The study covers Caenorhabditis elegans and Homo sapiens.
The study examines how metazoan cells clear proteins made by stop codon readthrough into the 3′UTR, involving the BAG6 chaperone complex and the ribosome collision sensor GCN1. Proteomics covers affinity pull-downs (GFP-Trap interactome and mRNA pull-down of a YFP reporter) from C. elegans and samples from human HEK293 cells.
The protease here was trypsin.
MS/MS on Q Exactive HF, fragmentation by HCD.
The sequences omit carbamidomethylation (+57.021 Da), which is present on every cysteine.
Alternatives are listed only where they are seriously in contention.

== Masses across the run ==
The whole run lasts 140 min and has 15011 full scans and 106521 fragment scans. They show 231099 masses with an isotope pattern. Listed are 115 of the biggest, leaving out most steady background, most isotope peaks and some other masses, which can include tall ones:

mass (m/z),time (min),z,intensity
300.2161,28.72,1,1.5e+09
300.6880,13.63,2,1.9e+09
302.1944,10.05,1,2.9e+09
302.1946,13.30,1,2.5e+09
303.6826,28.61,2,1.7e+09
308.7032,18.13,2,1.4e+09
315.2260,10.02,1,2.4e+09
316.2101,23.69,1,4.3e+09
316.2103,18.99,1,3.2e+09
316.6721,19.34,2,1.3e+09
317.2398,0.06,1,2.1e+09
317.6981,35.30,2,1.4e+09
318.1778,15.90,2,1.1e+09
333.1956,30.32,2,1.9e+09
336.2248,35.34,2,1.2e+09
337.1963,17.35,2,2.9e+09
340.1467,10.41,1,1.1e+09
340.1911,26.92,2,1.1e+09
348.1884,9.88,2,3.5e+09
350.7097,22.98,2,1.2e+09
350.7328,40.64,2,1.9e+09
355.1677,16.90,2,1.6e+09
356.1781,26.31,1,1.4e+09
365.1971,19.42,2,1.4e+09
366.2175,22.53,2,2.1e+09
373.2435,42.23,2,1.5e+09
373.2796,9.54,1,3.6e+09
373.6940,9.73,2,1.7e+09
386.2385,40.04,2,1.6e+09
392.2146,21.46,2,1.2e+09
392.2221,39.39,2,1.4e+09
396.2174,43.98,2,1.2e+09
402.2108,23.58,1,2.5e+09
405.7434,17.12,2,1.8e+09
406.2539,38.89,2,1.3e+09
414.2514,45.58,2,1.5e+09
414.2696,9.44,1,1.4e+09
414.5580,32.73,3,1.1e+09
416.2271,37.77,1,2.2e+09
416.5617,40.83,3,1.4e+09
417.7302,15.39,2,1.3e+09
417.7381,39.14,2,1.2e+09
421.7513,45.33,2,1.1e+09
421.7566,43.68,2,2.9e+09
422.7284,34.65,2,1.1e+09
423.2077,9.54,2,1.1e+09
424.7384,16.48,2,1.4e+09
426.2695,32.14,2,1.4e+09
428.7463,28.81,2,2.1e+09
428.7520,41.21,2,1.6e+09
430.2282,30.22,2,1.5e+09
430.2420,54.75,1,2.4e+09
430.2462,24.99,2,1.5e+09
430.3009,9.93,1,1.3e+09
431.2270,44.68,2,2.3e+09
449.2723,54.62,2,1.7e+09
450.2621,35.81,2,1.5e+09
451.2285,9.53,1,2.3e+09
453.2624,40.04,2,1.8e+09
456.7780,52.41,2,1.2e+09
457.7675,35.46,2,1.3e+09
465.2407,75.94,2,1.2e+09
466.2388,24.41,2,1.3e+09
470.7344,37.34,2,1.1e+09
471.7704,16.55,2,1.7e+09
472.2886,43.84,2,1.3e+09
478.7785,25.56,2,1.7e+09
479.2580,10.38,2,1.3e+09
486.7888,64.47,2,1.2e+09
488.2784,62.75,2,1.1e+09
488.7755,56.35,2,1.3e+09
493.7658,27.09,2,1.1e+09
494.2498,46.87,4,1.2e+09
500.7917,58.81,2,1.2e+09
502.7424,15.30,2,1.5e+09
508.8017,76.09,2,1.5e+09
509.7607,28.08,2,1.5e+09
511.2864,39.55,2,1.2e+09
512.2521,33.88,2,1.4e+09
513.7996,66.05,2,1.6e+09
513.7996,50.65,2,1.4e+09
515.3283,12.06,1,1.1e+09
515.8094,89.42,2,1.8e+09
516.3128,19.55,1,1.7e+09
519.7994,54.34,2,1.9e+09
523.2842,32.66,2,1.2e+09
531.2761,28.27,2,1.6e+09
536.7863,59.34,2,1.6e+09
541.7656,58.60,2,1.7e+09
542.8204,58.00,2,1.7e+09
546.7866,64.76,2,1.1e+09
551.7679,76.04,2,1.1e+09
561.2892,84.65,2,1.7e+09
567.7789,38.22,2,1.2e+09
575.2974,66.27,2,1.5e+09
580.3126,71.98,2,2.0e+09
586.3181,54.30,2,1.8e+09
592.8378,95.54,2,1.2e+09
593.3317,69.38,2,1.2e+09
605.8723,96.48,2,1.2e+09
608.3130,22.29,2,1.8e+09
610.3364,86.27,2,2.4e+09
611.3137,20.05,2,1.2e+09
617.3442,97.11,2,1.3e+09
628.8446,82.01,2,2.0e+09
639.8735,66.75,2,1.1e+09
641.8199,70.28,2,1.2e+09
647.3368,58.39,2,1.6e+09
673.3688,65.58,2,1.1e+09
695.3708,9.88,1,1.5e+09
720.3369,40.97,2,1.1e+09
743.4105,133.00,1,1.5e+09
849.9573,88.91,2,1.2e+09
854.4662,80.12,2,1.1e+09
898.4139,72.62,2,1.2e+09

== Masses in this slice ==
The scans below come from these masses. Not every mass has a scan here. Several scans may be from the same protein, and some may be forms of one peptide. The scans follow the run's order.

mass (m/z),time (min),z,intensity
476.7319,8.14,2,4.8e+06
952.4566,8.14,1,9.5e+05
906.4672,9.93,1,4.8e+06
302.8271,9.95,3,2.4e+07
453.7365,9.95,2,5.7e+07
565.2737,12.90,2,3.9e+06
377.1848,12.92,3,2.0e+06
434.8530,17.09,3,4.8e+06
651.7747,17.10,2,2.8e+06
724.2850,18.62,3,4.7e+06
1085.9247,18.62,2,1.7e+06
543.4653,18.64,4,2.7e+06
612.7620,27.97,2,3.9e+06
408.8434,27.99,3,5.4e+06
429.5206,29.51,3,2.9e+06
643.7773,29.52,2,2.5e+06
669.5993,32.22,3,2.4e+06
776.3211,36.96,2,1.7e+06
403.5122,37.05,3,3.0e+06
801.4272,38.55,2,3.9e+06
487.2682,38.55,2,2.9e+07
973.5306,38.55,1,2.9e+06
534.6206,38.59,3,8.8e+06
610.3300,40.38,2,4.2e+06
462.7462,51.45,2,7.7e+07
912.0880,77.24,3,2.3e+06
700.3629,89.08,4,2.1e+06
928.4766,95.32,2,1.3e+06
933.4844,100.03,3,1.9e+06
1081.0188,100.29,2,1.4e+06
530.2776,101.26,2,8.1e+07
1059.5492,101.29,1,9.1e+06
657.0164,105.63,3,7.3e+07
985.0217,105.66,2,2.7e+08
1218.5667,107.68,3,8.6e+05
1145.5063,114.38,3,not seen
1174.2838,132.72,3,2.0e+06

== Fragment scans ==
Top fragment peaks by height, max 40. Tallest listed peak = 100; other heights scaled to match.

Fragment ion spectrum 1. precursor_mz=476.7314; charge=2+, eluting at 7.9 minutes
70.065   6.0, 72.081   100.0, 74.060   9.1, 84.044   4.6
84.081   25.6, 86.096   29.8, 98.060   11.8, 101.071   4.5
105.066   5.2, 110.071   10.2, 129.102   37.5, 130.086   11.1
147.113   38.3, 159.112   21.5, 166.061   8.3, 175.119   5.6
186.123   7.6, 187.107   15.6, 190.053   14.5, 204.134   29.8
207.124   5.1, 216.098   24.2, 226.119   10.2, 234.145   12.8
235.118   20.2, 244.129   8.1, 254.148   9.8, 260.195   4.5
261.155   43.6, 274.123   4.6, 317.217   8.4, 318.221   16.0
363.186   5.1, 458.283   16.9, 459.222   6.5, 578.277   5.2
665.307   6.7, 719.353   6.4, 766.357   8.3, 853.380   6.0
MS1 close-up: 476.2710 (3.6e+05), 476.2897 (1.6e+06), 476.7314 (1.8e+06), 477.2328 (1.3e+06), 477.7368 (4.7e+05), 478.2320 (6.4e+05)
Fragment matches: 147.113 [y1 +K], 234.145 [y2 +S], 363.186 [y3 +E], 578.277 [y5 +SQ], 665.307 [y6 +S], 766.357 [y7 +T], 853.380 [y8 +S], 187.107 [b2 +VS], 129.102 [y1-H2O], 130.086 [y1-NH3], 159.112 [a2], 72.081 [immonium V], 74.060 [immonium T], 84.044 [immonium E-H2O], 84.081 [immonium K-NH3], 101.071 [immonium Q]
Suggested sequence: VSTSSQESK (confidence 0.99)
Protein: Zinc finger CCCH domain-containing protein 14 (ZC3H14, Q6PJT7, Homo sapiens)

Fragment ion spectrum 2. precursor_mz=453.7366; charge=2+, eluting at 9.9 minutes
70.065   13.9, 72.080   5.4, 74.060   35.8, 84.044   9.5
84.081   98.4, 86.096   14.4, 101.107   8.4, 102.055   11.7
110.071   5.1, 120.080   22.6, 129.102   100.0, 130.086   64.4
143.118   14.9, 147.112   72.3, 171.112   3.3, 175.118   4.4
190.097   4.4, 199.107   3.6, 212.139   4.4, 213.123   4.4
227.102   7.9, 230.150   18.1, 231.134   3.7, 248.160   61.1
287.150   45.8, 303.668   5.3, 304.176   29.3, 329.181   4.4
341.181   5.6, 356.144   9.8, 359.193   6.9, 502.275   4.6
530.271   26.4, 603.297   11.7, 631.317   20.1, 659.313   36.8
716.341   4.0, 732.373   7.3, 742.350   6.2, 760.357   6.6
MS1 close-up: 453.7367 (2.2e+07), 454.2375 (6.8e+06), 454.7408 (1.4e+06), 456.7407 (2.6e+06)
Fragment matches: 147.112 [y1 +K], 248.160 [y2 +T], 603.297 [y5 +PEE], 304.176 [b2 +FR], 530.271 [b4 +PE], 659.313 [b5 +E], 760.357 [b6 +T], 129.102 [y1-H2O], 130.086 [y1-NH3], 230.150 [y2-H2O], 231.134 [y2-NH3], 359.193 [y3-H2O], 287.150 [b2-NH3], 742.350 [b6-H2O], 502.275 [a4], 631.317 [a5], 199.107 [PE-CO internal], 227.102 [PE internal], 356.144 [PEE internal], 70.065 [immonium P], 74.060 [immonium T], 84.044 [immonium E-H2O], 84.081 [immonium K-NH3], 101.107 [immonium K], 102.055 [immonium E], 120.080 [immonium F]
Suggested sequence: FRPEETK (confidence 0.99)
Protein: Large ribosomal subunit protein uL2m (MRPL2, Q5T653, Homo sapiens)

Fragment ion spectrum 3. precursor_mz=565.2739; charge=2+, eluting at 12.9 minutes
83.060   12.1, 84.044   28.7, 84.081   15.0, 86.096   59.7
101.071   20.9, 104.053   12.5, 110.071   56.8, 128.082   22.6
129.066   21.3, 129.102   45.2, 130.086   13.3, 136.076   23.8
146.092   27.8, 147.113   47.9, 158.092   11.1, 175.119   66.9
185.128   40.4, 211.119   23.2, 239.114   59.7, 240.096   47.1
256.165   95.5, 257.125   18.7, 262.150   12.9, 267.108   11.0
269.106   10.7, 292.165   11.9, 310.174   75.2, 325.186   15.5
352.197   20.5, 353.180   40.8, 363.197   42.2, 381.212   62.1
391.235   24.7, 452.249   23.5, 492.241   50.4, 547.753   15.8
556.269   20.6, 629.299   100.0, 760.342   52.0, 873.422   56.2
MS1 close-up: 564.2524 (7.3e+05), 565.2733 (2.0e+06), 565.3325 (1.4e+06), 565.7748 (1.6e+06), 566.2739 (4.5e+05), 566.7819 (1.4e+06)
Fragment matches: 175.119 [y1 +R], 262.150 [y2 +S], 363.197 [y3 +T], 492.241 [y4 +E], 629.299 [y5 +H], 760.342 [y6 +M], 873.422 [y7 +L], 257.125 [b2 +QQ], 158.092 [y1-NH3], 239.114 [b2-H2O], 240.096 [b2-NH3], 352.197 [b3-H2O], 353.180 [b3-NH3], 101.071 [a1], 556.269 [parent-H2O++], 267.108 [HE internal], 269.106 [MH internal], 84.044 [immonium E-H2O], 86.096 [immonium L/I], 104.053 [immonium M], 110.071 [immonium H]
Suggested sequence: QQLMHETSR (confidence 0.99)
Protein: Coiled-coil domain-containing protein 90B, mitochondrial (CCDC90B, Q9GZT6, Homo sapiens)

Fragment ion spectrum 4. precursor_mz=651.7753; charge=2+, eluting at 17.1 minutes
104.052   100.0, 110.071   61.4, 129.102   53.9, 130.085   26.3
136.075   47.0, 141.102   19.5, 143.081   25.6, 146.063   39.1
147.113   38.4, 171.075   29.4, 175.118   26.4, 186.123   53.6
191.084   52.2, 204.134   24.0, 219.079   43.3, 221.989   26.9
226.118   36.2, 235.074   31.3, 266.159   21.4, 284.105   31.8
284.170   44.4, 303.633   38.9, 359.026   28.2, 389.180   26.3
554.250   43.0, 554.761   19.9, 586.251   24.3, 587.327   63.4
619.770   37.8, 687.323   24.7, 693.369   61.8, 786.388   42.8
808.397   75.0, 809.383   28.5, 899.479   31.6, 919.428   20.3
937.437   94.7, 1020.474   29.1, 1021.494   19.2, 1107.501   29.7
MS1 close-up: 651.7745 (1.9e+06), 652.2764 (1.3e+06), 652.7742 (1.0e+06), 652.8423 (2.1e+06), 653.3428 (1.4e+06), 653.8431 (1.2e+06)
Fragment matches: 147.113 [y1 +K], 693.369 [y5], 808.397 [y6 +D], 937.437 [y7 +E], 586.251 [y9++ +SM(+15.99)], 219.079 [b2 +MS], 129.102 [y1-H2O], 130.085 [y1-NH3], 919.428 [y7-H2O], 1020.474 [y8-CH4SO], 1107.501 [y9-CH4SO], 191.084 [a2], 104.052 [immonium M]
Suggested sequence: MSM(+15.99)EDENFRK (confidence 0.85) / M(+15.99)SMEDENFRK (confidence 0.10)
Protein: Zinc finger CCCH domain-containing protein 14 (ZC3H14, Q6PJT7, Homo sapiens)

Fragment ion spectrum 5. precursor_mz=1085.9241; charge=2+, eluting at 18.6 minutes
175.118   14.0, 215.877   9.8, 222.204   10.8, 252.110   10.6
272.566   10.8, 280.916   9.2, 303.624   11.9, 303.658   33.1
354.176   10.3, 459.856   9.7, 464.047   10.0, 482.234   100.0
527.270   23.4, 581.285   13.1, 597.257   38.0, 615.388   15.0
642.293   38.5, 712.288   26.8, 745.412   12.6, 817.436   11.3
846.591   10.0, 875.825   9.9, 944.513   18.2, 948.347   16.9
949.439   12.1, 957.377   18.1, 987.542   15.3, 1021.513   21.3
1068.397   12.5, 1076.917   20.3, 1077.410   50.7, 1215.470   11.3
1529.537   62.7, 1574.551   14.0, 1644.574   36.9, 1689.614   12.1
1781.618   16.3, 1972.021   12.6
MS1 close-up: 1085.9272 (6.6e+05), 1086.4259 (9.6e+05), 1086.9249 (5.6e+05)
Fragment matches: 175.118 [y1 +R], 482.234 [y4 +YGS], 597.257 [y5 +D], 712.288 [y6 +D], 1529.537 [y13], 1644.574 [y14 +D], 1781.618 [y15 +H], 948.347 [y16++ +N], 527.270 [b4], 642.293 [b5 +D], 1215.470 [b10], 1574.551 [b13 +EDD], 1689.614 [b14 +D], 1076.917 [parent-H2O++], 1077.410 [parent-NH3++]
Suggested sequence: KFNHDGEEEEEDDDYGSR (confidence 0.99)
Protein: Zinc finger CCCH domain-containing protein 14 (ZC3H14, Q6PJT7, Homo sapiens)

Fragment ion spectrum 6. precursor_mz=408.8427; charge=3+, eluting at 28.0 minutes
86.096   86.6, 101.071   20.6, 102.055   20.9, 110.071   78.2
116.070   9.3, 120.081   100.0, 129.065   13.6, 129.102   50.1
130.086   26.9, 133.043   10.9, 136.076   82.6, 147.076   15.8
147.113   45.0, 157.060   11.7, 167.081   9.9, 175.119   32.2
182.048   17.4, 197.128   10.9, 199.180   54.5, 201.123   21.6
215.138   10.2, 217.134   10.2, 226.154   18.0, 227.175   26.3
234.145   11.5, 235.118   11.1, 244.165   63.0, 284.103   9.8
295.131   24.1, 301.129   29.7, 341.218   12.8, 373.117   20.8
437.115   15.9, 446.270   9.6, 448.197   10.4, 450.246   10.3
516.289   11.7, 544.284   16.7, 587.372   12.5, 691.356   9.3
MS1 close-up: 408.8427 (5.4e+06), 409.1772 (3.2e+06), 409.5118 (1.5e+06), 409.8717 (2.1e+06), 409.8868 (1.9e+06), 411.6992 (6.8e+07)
Fragment matches: 147.113 [y1 +K], 244.165 [y2 +P], 544.284 [y4 +YH], 691.356 [y5 +F], 437.115 [b3 +M(+15.99)EC], 129.102 [y1-H2O], 130.086 [y1-NH3], 226.154 [y2-H2O], 373.117 [b3-CH4SO], 235.118 [HP internal], 301.129 [YH internal], 448.197 [FYH internal], 102.055 [immonium E], 110.071 [immonium H], 120.081 [immonium F], 133.043 [immonium C(cam)], 136.076 [immonium Y]
Suggested sequence: M(+15.99)ECPFYHPK (confidence 0.99)
Protein: Zinc finger CCCH domain-containing protein 14 (ZC3H14, Q6PJT7, Homo sapiens)

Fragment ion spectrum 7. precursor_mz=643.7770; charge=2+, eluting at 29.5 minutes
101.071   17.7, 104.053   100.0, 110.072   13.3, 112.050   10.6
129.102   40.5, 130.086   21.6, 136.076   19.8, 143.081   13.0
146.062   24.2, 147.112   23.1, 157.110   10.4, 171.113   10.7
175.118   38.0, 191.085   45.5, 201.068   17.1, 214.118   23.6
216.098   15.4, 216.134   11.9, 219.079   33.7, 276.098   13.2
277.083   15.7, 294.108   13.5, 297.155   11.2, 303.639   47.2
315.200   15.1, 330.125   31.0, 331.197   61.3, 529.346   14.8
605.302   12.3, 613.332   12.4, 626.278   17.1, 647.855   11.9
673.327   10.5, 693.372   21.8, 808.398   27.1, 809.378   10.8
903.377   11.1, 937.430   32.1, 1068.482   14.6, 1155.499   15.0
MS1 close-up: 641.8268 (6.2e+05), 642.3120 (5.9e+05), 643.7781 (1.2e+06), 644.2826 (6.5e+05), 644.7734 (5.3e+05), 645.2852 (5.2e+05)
Against scan 4, the neutral mass is about 16.00 Da lighter. The peaks in common include scan 4's b2, y1, y5, y6 and y7.
Fragment matches: 147.112 [y1 +K], 693.372 [y5], 808.398 [y6 +D], 937.430 [y7 +E], 1068.482 [y8 +M], 1155.499 [y9 +S], 219.079 [b2 +MS], 129.102 [y1-H2O], 130.086 [y1-NH3], 201.068 [b2-H2O], 191.085 [a2], 104.053 [immonium M]
Suggested sequence: MSMEDENFRK (confidence 0.99)
Protein: Zinc finger CCCH domain-containing protein 14 (ZC3H14, Q6PJT7, Homo sapiens)

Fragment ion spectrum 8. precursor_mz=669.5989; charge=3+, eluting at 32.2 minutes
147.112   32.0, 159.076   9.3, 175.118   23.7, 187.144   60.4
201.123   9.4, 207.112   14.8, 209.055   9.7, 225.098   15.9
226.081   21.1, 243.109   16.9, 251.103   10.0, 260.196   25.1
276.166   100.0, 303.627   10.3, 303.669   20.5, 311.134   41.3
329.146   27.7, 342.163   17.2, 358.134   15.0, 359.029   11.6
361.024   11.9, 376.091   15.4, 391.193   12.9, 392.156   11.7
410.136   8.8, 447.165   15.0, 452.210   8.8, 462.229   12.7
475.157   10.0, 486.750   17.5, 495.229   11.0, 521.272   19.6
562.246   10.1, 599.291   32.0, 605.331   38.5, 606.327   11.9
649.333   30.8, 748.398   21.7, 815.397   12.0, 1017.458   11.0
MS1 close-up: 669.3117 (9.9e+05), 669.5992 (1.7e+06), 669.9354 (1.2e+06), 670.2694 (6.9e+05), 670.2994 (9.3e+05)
Fragment matches: 175.118 [y1 +R], 276.166 [y2 +T], 391.193 [y3 +D], 462.229 [y4 +A], 599.291 [y5 +H], 243.109 [b2 +NQ], 358.134 [b3 +D], 225.098 [b2-H2O], 226.081 [b2-NH3]
Suggested sequence: NQDYYDM(+15.99)ESM(+15.99)VHADTR (confidence 0.90)
Protein: a variant or close relative of Zinc finger CCCH domain-containing protein 14 (ZC3H14, Q6PJT7, Homo sapiens)

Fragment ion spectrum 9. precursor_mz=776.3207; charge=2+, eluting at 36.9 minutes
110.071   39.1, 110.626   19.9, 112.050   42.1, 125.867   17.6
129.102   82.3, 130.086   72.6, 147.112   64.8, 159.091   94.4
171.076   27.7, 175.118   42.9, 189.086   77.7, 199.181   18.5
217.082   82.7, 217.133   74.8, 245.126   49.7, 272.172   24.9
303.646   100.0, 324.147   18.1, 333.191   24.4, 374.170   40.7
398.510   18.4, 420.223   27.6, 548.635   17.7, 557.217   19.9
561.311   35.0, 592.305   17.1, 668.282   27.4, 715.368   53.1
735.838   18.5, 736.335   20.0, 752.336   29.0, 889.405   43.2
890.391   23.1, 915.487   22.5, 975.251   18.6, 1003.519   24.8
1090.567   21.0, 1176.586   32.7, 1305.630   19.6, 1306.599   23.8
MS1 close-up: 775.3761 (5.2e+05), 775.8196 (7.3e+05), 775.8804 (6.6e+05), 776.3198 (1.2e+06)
Fragment matches: no ion series assigned
Suggested sequence: no reliable match

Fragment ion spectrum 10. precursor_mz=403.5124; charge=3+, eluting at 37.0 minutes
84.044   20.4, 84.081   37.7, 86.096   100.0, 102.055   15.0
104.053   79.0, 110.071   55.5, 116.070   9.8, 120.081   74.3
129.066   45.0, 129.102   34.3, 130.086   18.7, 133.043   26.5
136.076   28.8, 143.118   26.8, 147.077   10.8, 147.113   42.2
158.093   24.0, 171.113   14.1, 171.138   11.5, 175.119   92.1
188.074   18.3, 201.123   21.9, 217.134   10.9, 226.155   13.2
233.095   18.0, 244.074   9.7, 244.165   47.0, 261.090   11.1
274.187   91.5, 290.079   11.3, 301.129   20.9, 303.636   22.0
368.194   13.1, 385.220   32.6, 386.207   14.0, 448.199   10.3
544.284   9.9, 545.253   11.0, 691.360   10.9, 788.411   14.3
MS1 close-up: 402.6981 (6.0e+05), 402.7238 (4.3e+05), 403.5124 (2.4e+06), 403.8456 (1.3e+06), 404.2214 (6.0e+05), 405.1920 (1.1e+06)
Compared with scan 6, the neutral mass is about 15.99 Da lighter. Shared peaks include scan 6's y1, y2, y4 and y5.
Fragment matches: 147.113 [y1 +K], 244.165 [y2 +P], 544.284 [y4 +YH], 691.360 [y5 +F], 788.411 [y6 +P], 261.090 [b2 +ME], 129.102 [y1-H2O], 130.086 [y1-NH3], 226.155 [y2-H2O], 233.095 [a2], 448.199 [FYH internal], 545.253 [PFYH internal], 84.044 [immonium E-H2O], 84.081 [immonium K-NH3], 102.055 [immonium E], 104.053 [immonium M], 110.071 [immonium H], 120.081 [immonium F], 133.043 [immonium C(cam)], 136.076 [immonium Y]
Suggested sequence: MECPFYHPK (confidence 0.99)
Protein: Zinc finger CCCH domain-containing protein 14 (ZC3H14, Q6PJT7, Homo sapiens)

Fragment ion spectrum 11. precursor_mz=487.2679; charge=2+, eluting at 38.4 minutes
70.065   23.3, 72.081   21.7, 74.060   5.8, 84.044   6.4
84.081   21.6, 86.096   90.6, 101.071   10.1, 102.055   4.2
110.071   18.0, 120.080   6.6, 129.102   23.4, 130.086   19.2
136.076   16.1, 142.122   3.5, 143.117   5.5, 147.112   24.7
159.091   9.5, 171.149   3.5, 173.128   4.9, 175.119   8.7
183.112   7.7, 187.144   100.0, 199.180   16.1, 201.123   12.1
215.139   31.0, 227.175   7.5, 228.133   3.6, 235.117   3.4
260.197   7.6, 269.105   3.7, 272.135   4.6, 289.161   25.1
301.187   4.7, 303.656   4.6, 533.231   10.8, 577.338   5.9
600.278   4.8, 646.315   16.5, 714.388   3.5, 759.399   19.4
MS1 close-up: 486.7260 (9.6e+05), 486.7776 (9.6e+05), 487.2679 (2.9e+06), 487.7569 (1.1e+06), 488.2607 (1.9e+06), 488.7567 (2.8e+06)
Fragment matches: 175.119 [y1 +R], 289.161 [y2 +N], 533.231 [y4 +ED], 646.315 [y5 +I], 759.399 [y6 +I], 215.139 [b2 +TI], 272.135 [y2-NH3], 74.060 [a1], 187.144 [a2], 199.180 [II-CO internal], 227.175 [II internal], 84.044 [immonium E-H2O], 86.096 [immonium L/I], 102.055 [immonium E]
Suggested sequence: TIIIEDNR (confidence 0.99)
Protein: Mitochondrial import inner membrane translocase subunit Tim21 (TIMM21, Q9BVV7, Homo sapiens)

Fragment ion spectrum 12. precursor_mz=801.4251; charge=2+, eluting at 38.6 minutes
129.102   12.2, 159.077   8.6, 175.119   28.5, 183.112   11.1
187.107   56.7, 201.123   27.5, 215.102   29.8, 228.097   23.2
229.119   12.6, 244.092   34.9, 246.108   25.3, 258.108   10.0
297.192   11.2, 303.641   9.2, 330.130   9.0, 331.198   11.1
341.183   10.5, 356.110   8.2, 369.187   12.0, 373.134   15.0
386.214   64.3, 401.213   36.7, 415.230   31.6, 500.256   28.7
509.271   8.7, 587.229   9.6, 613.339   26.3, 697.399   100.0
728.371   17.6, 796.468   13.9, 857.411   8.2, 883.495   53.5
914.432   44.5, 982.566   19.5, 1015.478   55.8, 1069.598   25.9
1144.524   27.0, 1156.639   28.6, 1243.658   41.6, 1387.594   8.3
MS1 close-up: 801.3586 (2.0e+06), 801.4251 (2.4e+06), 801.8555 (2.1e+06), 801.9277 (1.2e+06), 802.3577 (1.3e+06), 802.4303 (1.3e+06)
Fragment matches: 175.119 [y1 +R], 401.213 [y3 +PE], 697.399 [y6 +PAK], 796.468 [y7 +V], 883.495 [y8 +S], 982.566 [y9 +V], 1069.598 [y10 +S], 1156.639 [y11 +S], 1243.658 [y12 +S], 159.077 [b2 +TG], 246.108 [b3 +S], 228.097 [b3-H2O], 341.183 [b4-H2O], 183.112 [SI-H2O internal], 187.107 [SV internal], 201.123 [SI internal], 297.192 [PAK internal]
Suggested sequence: TGSISSSVSVPAKPER (confidence 0.99)
Protein: Zinc finger CCCH domain-containing protein 14 (ZC3H14, Q6PJT7, Homo sapiens)
Probable second peptide in the scan: DVDQETGEDLNPNR (2+, m/z 801.35): 215.102 [b2], 330.130 [b3], 386.214 [y3], 500.256 [y4], 587.229 [b5], 613.339 [y5], 728.371 [y6], 857.411 [y7], 914.432 [y8], 1015.478 [y9], 1144.524 [y10]

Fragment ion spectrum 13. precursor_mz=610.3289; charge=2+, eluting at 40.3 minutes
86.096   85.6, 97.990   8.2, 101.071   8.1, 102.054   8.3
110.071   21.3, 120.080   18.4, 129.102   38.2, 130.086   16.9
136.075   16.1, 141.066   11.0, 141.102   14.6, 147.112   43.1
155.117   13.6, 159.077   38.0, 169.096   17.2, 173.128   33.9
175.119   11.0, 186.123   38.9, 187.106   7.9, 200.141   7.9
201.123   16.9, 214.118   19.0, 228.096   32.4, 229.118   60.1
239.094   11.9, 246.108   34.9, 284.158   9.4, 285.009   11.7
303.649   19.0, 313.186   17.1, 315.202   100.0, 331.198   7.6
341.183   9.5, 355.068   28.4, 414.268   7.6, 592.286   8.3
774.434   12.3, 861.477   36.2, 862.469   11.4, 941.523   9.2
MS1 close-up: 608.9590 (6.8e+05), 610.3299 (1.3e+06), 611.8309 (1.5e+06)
Compared with scan 12, this peptide measures about 382.19 Da lighter. Shared peaks include scan 12's b2 and b3. Shifted by that mass: scan 12's y6 to 315.202 (y3 here), y7 to 414.268 (y4 here), y11 to 774.434 (y8 here).
Fragment matches: 147.112 [y1 +K], 315.202 [y3 +PA], 414.268 [y4 +V], 774.434 [y8], 159.077 [b2 +TG], 246.108 [b3 +S], 129.102 [y1-H2O], 130.086 [y1-NH3], 200.141 [y2-H2O], 201.123 [y2-NH3], 141.066 [b2-H2O], 228.096 [b3-H2O], 341.183 [b4-H2O], 141.102 [PA-CO internal], 169.096 [PA internal], 187.106 [SV internal], 284.158 [SVP internal], 86.096 [immonium L/I]
Suggested sequence: TGSISSSVSVPAK (confidence 0.99)
Protein: Zinc finger CCCH domain-containing protein 14 (ZC3H14, Q6PJT7, Homo sapiens)

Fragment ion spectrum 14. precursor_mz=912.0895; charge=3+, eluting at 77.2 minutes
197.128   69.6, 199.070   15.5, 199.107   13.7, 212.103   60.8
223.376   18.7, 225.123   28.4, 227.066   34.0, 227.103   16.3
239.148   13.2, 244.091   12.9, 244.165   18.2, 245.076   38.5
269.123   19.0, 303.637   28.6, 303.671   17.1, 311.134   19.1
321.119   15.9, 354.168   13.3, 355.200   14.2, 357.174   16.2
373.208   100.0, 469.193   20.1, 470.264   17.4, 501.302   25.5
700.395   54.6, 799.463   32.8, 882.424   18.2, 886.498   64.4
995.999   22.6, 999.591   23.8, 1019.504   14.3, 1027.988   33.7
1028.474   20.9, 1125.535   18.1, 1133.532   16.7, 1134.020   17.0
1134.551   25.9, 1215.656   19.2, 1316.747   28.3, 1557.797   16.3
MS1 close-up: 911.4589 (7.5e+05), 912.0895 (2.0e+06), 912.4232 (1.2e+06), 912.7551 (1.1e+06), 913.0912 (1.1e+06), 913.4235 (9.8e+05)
Fragment matches: 373.208 [y3 +PEK], 501.302 [y4 +K], 700.395 [y6 +AQ], 799.463 [y7 +V], 886.498 [y8 +S], 999.591 [y9 +L], 1215.656 [y11 +SE], 882.424 [y16++], 1027.988 [y19++ +GSF], 1133.532 [y21++ +PN], 225.123 [b2 +(-17.03)-QL], 354.168 [b3 +E], 469.193 [b4 +D], 355.200 [y3-H2O], 197.128 [a2], 199.107 [PE-CO internal], 212.103 [PN internal], 227.066 [ED-H2O internal], 227.103 [PE internal], 245.076 [ED internal], 269.123 [PNG internal]
Suggested sequence: (-17.03)-QLEDPNGSFSNAEM(+15.99)SELSVAQKPEK (confidence 0.99)
Protein: Zinc finger CCCH domain-containing protein 14 (ZC3H14, Q6PJT7, Homo sapiens)

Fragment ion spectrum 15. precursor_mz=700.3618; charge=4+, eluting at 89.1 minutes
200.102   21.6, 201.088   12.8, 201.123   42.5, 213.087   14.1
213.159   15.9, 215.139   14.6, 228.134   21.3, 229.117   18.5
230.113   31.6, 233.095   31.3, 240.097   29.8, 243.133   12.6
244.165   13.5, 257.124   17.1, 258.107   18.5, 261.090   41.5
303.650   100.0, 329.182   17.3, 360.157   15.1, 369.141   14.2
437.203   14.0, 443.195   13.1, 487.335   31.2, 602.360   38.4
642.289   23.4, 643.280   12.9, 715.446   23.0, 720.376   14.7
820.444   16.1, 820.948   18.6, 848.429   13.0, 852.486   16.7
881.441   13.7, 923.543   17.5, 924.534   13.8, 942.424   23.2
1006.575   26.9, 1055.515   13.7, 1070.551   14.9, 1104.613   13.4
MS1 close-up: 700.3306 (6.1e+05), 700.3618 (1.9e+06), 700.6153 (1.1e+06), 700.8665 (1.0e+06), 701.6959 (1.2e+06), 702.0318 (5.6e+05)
Fragment matches: 487.335 [y4], 602.360 [y5 +D], 715.446 [y6 +L], 923.543 [y8 +AH], 820.444 [y14++], 261.090 [b2 +EM], 360.157 [b3 +V], 1006.575 [y9-CH4SO], 443.195 [b4-H2O], 642.289 [b6-H2O], 643.280 [b6-NH3], 233.095 [a2], 329.182 [VTQ internal], 820.948 [y14++ isotope]
Suggested sequence: EMVTQAQQEITVQQLM(+15.99)AHLDAIRK at M+1 (confidence 0.80)
Protein: Coiled-coil domain-containing protein 90B, mitochondrial (CCDC90B, Q9GZT6, Homo sapiens), if the peptide is right

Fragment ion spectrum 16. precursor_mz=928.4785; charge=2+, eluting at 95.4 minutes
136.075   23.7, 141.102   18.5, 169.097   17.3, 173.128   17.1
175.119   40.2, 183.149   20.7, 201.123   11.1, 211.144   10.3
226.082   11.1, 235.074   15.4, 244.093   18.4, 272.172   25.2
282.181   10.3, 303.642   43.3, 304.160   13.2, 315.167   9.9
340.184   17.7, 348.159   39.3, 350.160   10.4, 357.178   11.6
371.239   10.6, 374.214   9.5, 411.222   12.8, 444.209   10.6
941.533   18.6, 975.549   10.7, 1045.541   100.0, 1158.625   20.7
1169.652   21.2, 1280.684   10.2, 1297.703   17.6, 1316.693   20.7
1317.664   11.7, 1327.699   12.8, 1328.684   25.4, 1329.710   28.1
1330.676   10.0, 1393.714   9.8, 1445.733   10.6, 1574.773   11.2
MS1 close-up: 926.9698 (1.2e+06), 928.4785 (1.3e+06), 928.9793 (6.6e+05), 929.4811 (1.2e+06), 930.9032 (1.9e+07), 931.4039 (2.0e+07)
Fragment matches: 175.119 [y1 +R], 374.214 [y3 +AQ], 1045.541 [y9], 1158.625 [y10 +L], 1316.693 [y12 +GT], 1445.733 [y13 +E], 1574.773 [y14 +E], 169.097 [b2 +AP], 282.181 [b3 +L], 411.222 [b4 +E], 141.102 [a2], 340.184 [PLE internal]
Suggested sequence: APLEEGTLPFNLAEAQR (confidence 0.99)
Protein: Electrogenic aspartate/glutamate antiporter SLC25A13, mitochondrial (SLC25A13, Q9UJS0, Homo sapiens)

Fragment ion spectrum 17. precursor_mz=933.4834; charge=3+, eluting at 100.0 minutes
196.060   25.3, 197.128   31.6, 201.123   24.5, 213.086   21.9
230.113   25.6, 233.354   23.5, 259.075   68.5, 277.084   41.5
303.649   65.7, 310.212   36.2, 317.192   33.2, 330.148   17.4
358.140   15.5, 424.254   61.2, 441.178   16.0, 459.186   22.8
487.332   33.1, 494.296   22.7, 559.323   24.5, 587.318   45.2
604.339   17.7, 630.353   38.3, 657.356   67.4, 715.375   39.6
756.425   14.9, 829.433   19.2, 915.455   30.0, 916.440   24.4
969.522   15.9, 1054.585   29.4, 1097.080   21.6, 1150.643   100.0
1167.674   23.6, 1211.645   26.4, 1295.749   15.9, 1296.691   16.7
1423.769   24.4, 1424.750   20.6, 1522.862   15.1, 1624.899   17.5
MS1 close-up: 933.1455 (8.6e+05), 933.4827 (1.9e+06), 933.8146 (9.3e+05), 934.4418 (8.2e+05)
Fragment matches: 487.332 [y4], 1054.585 [y9], 1167.674 [y10 +L], 1295.749 [y11 +Q], 1423.769 [y12 +Q], 1522.862 [y13 +V], 1097.080 [y19++], 1211.645 [y21++ +TQ], 277.084 [b2 +EM(+15.99)], 1150.643 [y10-NH3], 213.086 [b2-CH4SO], 259.075 [b2-H2O], 358.140 [b3-H2O], 459.186 [b4-H2O]
Suggested sequence: EM(+15.99)VTQAQQEITVQQLMAHLDAIRK at M+1 (confidence 0.90)
Protein: Coiled-coil domain-containing protein 90B, mitochondrial (CCDC90B, Q9GZT6, Homo sapiens)

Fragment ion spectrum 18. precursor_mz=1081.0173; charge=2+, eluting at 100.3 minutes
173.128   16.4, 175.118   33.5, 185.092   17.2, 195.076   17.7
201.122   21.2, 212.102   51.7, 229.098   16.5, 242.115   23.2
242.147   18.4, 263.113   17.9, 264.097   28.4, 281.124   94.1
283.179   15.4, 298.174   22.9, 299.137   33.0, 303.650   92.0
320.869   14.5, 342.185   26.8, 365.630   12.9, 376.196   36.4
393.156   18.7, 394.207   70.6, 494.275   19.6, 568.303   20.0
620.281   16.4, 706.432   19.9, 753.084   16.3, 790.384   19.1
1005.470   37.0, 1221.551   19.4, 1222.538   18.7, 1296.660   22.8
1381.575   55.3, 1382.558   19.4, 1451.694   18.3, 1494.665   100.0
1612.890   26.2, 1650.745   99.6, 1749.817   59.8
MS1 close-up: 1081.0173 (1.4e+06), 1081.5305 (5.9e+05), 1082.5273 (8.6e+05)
Fragment matches: 175.118 [y1 +R], 620.281 [y5], 790.384 [y7 +GL], 1005.470 [y9 +SQ], 1221.551 [y11 +TD], 1381.575 [y12 +C], 1494.665 [y13 +L], 1650.745 [y15 +GV], 1749.817 [y16 +V], 212.102 [b2 +NP], 299.137 [b3 +S], 568.303 [b6 +IVG], 195.076 [b2-NH3], 281.124 [b3-H2O], 394.207 [b4-H2O], 173.128 [SI-CO internal], 185.092 [PS internal], 201.122 [SI internal], 298.174 [PSI internal]
Suggested sequence: NPSIVGVLCTDSQGLN(+0.98)LGCR (confidence 0.55)
Protein: Ragulator complex protein LAMTOR5 (LAMTOR5, O43504, Homo sapiens), if the peptide is right

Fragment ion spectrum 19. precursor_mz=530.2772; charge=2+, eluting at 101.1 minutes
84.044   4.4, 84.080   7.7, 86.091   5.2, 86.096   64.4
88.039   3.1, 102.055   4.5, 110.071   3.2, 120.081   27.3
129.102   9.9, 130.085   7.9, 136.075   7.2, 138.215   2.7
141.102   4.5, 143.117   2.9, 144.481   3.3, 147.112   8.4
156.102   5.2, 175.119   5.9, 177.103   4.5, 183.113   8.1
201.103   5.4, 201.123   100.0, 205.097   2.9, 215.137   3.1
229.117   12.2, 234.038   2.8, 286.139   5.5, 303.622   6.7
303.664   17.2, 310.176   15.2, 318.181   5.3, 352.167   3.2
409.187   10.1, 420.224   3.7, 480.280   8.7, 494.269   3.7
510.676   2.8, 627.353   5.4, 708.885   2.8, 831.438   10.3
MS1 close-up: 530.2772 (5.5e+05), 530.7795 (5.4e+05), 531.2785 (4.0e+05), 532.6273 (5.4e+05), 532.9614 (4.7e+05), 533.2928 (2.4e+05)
Fragment matches: 147.112 [y1 +K], 310.176 [y2 +Y], 480.280 [y4 +GI], 627.353 [y5 +F], 831.438 [y7 +GF], 229.117 [b2 +DL], 286.139 [b3 +G], 129.102 [y1-H2O], 130.085 [y1-NH3], 88.039 [a1], 201.123 [a2], 177.103 [GF-CO internal], 205.097 [GF internal], 318.181 [LGF internal], 352.167 [GFF internal], 409.187 [GFFG internal], 84.080 [immonium K-NH3], 86.096 [immonium L/I], 120.081 [immonium F], 136.075 [immonium Y]
Suggested sequence: DLGFFGIYK (confidence 0.99)
Protein: Electrogenic aspartate/glutamate antiporter SLC25A13, mitochondrial (SLC25A13, Q9UJS0, Homo sapiens)

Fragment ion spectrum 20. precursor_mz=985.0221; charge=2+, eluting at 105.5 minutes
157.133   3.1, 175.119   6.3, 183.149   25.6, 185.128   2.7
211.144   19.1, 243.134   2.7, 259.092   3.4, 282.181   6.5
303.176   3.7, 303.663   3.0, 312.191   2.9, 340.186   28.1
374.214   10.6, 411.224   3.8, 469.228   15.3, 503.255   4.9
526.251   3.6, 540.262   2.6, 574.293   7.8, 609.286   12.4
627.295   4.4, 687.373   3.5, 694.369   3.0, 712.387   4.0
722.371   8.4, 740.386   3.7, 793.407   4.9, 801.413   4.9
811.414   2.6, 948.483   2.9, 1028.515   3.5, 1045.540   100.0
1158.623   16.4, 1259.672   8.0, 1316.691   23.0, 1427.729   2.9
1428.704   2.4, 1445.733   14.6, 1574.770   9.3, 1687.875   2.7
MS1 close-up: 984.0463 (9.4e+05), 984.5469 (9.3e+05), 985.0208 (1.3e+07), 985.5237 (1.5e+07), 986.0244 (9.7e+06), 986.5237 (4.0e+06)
Against scan 16, the neutral mass is about 113.09 Da heavier. Shared peaks include scan 16's y1, y3, y9, y10, y12, y13 and y14. Shifted by that mass: scan 16's b2 to 282.181 (b3 here).
Fragment matches: 175.119 [y1 +R], 303.176 [y2 +Q], 374.214 [y3 +A], 503.255 [y4 +E], 574.293 [y5 +A], 687.373 [y6 +L], 801.413 [y7 +N], 948.483 [y8 +F], 1045.540 [y9 +P], 1158.623 [y10 +L], 1259.672 [y11 +T], 1316.691 [y12 +G], 1445.733 [y13 +E], 1574.770 [y14 +E], 1687.875 [y15 +L], 185.128 [b2 +IA], 282.181 [b3 +P], 811.414 [b8], 1028.515 [y9-NH3], 1427.729 [y13-H2O], 1428.704 [y13-NH3], 793.407 [b8-H2O], 157.133 [a2], 183.149 [PL-CO internal], 211.144 [PL internal], 243.134 [LE internal], 259.092 [EE internal], 312.191 [TLP internal], 340.186 [PLE internal], 411.224 [APLE internal], 469.228 [PLEE internal], 526.251 [PLEEG internal], 627.295 [PLEEGT internal]
Suggested sequence: IAPLEEGTLPFNLAEAQR (confidence 0.99)
Protein: Electrogenic aspartate/glutamate antiporter SLC25A13, mitochondrial (SLC25A13, Q9UJS0, Homo sapiens)

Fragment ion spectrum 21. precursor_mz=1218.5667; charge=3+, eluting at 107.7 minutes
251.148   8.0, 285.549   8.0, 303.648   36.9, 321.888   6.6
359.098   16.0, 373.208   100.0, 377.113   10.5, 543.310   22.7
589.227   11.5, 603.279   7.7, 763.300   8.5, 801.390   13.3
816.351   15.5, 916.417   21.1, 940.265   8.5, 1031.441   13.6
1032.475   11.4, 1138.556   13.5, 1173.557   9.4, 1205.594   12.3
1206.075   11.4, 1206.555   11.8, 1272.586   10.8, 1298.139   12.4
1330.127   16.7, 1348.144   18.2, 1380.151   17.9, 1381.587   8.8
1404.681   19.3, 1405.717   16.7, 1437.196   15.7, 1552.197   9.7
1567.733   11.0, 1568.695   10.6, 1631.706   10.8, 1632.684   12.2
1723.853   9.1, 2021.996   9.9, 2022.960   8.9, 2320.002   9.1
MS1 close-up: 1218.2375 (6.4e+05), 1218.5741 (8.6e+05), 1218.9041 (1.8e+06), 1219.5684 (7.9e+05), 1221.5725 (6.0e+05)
Fragment matches: 373.208 [y3 +PEK], 543.310 [y5 +GL], 801.390 [y7 +EE], 916.417 [y8 +D], 1031.441 [y9 +D], 1272.586 [y11 +QL], 1631.706 [y14 +PM(+15.99)D], 816.351 [y14++], 1205.594 [y21++], 1380.151 [y24++ +TTF], 377.113 [b3 +CSE], 2021.996 [b18], 1348.144 [y24-CH4SO++], 359.098 [b3-H2O], 763.300 [b7-H2O]
Suggested sequence: CSEGSFLLTTFPRPVTVEPM(+15.99)DQLDDEEGLPEK at M+1 (confidence 0.25)
Protein: Non-POU domain-containing octamer-binding protein (NONO, Q15233, Homo sapiens), if the peptide is right

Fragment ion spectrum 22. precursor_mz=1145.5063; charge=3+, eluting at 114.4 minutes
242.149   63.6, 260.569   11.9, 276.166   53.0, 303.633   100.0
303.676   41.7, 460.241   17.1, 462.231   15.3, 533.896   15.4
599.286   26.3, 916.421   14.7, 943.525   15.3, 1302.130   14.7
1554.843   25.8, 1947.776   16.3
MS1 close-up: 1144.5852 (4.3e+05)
Fragment matches: 276.166 [y2 +TR], 462.231 [y4 +AD], 599.286 [y5 +H], 916.421 [y8 +SMV], 1947.776 [y16], 242.149 [b2 +LQ]
Suggested sequence: LQIDPVM(+15.99)AETLQMSQDYYDMESMVHADTR at M+1 (confidence 0.35) / LQIDPVMAETLQM(+15.99)SQDYYDMESMVHADTR at M+1 (confidence 0.15)
Protein: Zinc finger CCCH domain-containing protein 14 (ZC3H14, Q6PJT7, Homo sapiens), if the peptide is right

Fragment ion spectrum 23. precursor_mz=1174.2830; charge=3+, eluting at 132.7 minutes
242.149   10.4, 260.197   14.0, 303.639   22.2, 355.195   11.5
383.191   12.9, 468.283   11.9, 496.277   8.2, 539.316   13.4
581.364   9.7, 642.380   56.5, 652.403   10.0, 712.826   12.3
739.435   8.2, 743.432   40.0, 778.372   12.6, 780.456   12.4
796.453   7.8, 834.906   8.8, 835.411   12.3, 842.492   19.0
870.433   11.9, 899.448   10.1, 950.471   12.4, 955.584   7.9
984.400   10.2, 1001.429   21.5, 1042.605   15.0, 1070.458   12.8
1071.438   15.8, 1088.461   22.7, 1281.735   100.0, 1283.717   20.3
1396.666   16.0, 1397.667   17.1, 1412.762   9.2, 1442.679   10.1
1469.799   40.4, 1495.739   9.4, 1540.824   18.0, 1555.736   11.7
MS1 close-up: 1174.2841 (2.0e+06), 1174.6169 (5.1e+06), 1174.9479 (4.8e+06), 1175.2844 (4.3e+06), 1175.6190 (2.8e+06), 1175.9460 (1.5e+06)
Fragment matches: 260.197 [y2 +IK], 642.380 [y6], 743.432 [y7 +T], 842.492 [y8 +V], 955.584 [y9 +L], 1042.605 [y10 +S], 1281.735 [y13 +PAA], 1412.762 [y14 +M], 1469.799 [y15 +G], 1540.824 [y16 +A], 1001.429 [b10], 1088.461 [b11 +S], 1555.736 [b16], 984.400 [b10-NH3], 1070.458 [b11-H2O], 1071.438 [b11-NH3], 242.149 [LAG internal], 355.195 [PGSL internal], 383.191 [PADV internal], 468.283 [PGSLL internal], 496.277 [PADVI internal], 539.316 [PAASLV internal], 581.364 [PGSLLL internal]
Suggested sequence: ASFANED(-18.01)GQVSPGSLLLAGAIAGMPAASLVTPADVIK (confidence 0.25) / AS(-18.01)FANEDGQVSPGSLLLAGAIAGMPAASLVTPADVIK (confidence 0.05)
Protein: Electrogenic aspartate/glutamate antiporter SLC25A13, mitochondrial (SLC25A13, Q9UJS0, Homo sapiens), if the peptide is right

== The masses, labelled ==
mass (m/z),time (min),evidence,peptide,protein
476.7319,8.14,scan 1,VSTSSQESK,ZC3H14
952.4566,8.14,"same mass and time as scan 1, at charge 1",VSTSSQESK,ZC3H14
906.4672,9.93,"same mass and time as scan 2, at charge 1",FRPEETK,MRPL2
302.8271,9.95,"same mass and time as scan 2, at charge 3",FRPEETK,MRPL2
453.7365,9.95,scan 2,FRPEETK,MRPL2
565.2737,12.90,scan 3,QQLMHETSR,CCDC90B
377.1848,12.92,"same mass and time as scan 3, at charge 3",QQLMHETSR,CCDC90B
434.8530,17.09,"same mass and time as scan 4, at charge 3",MSM(+15.99)EDENFRK (site uncertain),ZC3H14
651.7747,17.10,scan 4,MSM(+15.99)EDENFRK (site uncertain),ZC3H14
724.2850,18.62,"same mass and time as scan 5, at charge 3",KFNHDGEEEEEDDDYGSR,ZC3H14
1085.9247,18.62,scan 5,KFNHDGEEEEEDDDYGSR,ZC3H14
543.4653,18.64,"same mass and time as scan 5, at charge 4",KFNHDGEEEEEDDDYGSR,ZC3H14
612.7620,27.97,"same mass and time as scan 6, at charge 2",M(+15.99)ECPFYHPK,ZC3H14
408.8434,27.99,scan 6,M(+15.99)ECPFYHPK,ZC3H14
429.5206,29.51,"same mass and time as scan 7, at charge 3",MSMEDENFRK,ZC3H14
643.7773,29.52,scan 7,MSMEDENFRK,ZC3H14
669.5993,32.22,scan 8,NQDYYDM(+15.99)ESM(+15.99)VHADTR,a variant or close relative of ZC3H14
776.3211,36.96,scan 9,unknown,-
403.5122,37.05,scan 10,MECPFYHPK,ZC3H14
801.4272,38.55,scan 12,TGSISSSVSVPAKPER,ZC3H14
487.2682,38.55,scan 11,TIIIEDNR,TIMM21
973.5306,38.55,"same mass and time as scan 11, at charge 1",TIIIEDNR,TIMM21
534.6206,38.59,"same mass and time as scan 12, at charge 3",TGSISSSVSVPAKPER,ZC3H14
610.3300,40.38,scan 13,TGSISSSVSVPAK,ZC3H14
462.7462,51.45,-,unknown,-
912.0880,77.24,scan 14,(-17.03)-QLEDPNGSFSNAEM(+15.99)SELSVAQKPEK,ZC3H14
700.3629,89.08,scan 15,EMVTQAQQEITVQQLM(+15.99)AHLDAIRK at M+1 (uncertain),"CCDC90B, if the peptide is right"
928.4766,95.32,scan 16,APLEEGTLPFNLAEAQR,SLC25A13
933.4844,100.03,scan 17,EM(+15.99)VTQAQQEITVQQLMAHLDAIRK at M+1,CCDC90B
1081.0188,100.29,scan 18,NPSIVGVLCTDSQGLN(+0.98)LGCR (uncertain),"LAMTOR5, if the peptide is right"
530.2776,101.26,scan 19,DLGFFGIYK,SLC25A13
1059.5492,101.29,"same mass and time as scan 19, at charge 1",DLGFFGIYK,SLC25A13
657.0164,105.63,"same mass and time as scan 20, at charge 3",IAPLEEGTLPFNLAEAQR,SLC25A13
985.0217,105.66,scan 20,IAPLEEGTLPFNLAEAQR,SLC25A13
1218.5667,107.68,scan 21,CSEGSFLLTTFPRPVTVEPM(+15.99)DQLDDEEGLPEK at M+1 (only a guess),"NONO, if the peptide is right"
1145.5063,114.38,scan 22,LQIDPVM(+15.99)AETLQMSQDYYDMESMVHADTR at M+1 (only a guess),"ZC3H14, if the peptide is right"
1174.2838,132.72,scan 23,ASFANED(-18.01)GQVSPGSLLLAGAIAGMPAASLVTPADVIK (only a guess),"SLC25A13, if the peptide is right"

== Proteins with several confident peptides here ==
- Scans 1, 4, 5, 6, 7, 8, 10, 12, 13 and 14: 8 peptides of Zinc finger CCCH domain-containing protein 14 (ZC3H14, Q6PJT7, Homo sapiens) or of its close relatives. Scan 22 may belong here too.
- Scans 3 and 17: 2 peptides of Coiled-coil domain-containing protein 90B, mitochondrial (CCDC90B, Q9GZT6, Homo sapiens). These scans cover residues 101-124 and 153-161 of its 254 residues. Scan 15 may belong here too.
- Scans 16, 19 and 20: 3 peptides of Electrogenic aspartate/glutamate antiporter SLC25A13, mitochondrial (SLC25A13, Q9UJS0, Homo sapiens). These scans cover residues 293-310 and 476-484 of its 675 residues. Scan 23 may belong here too.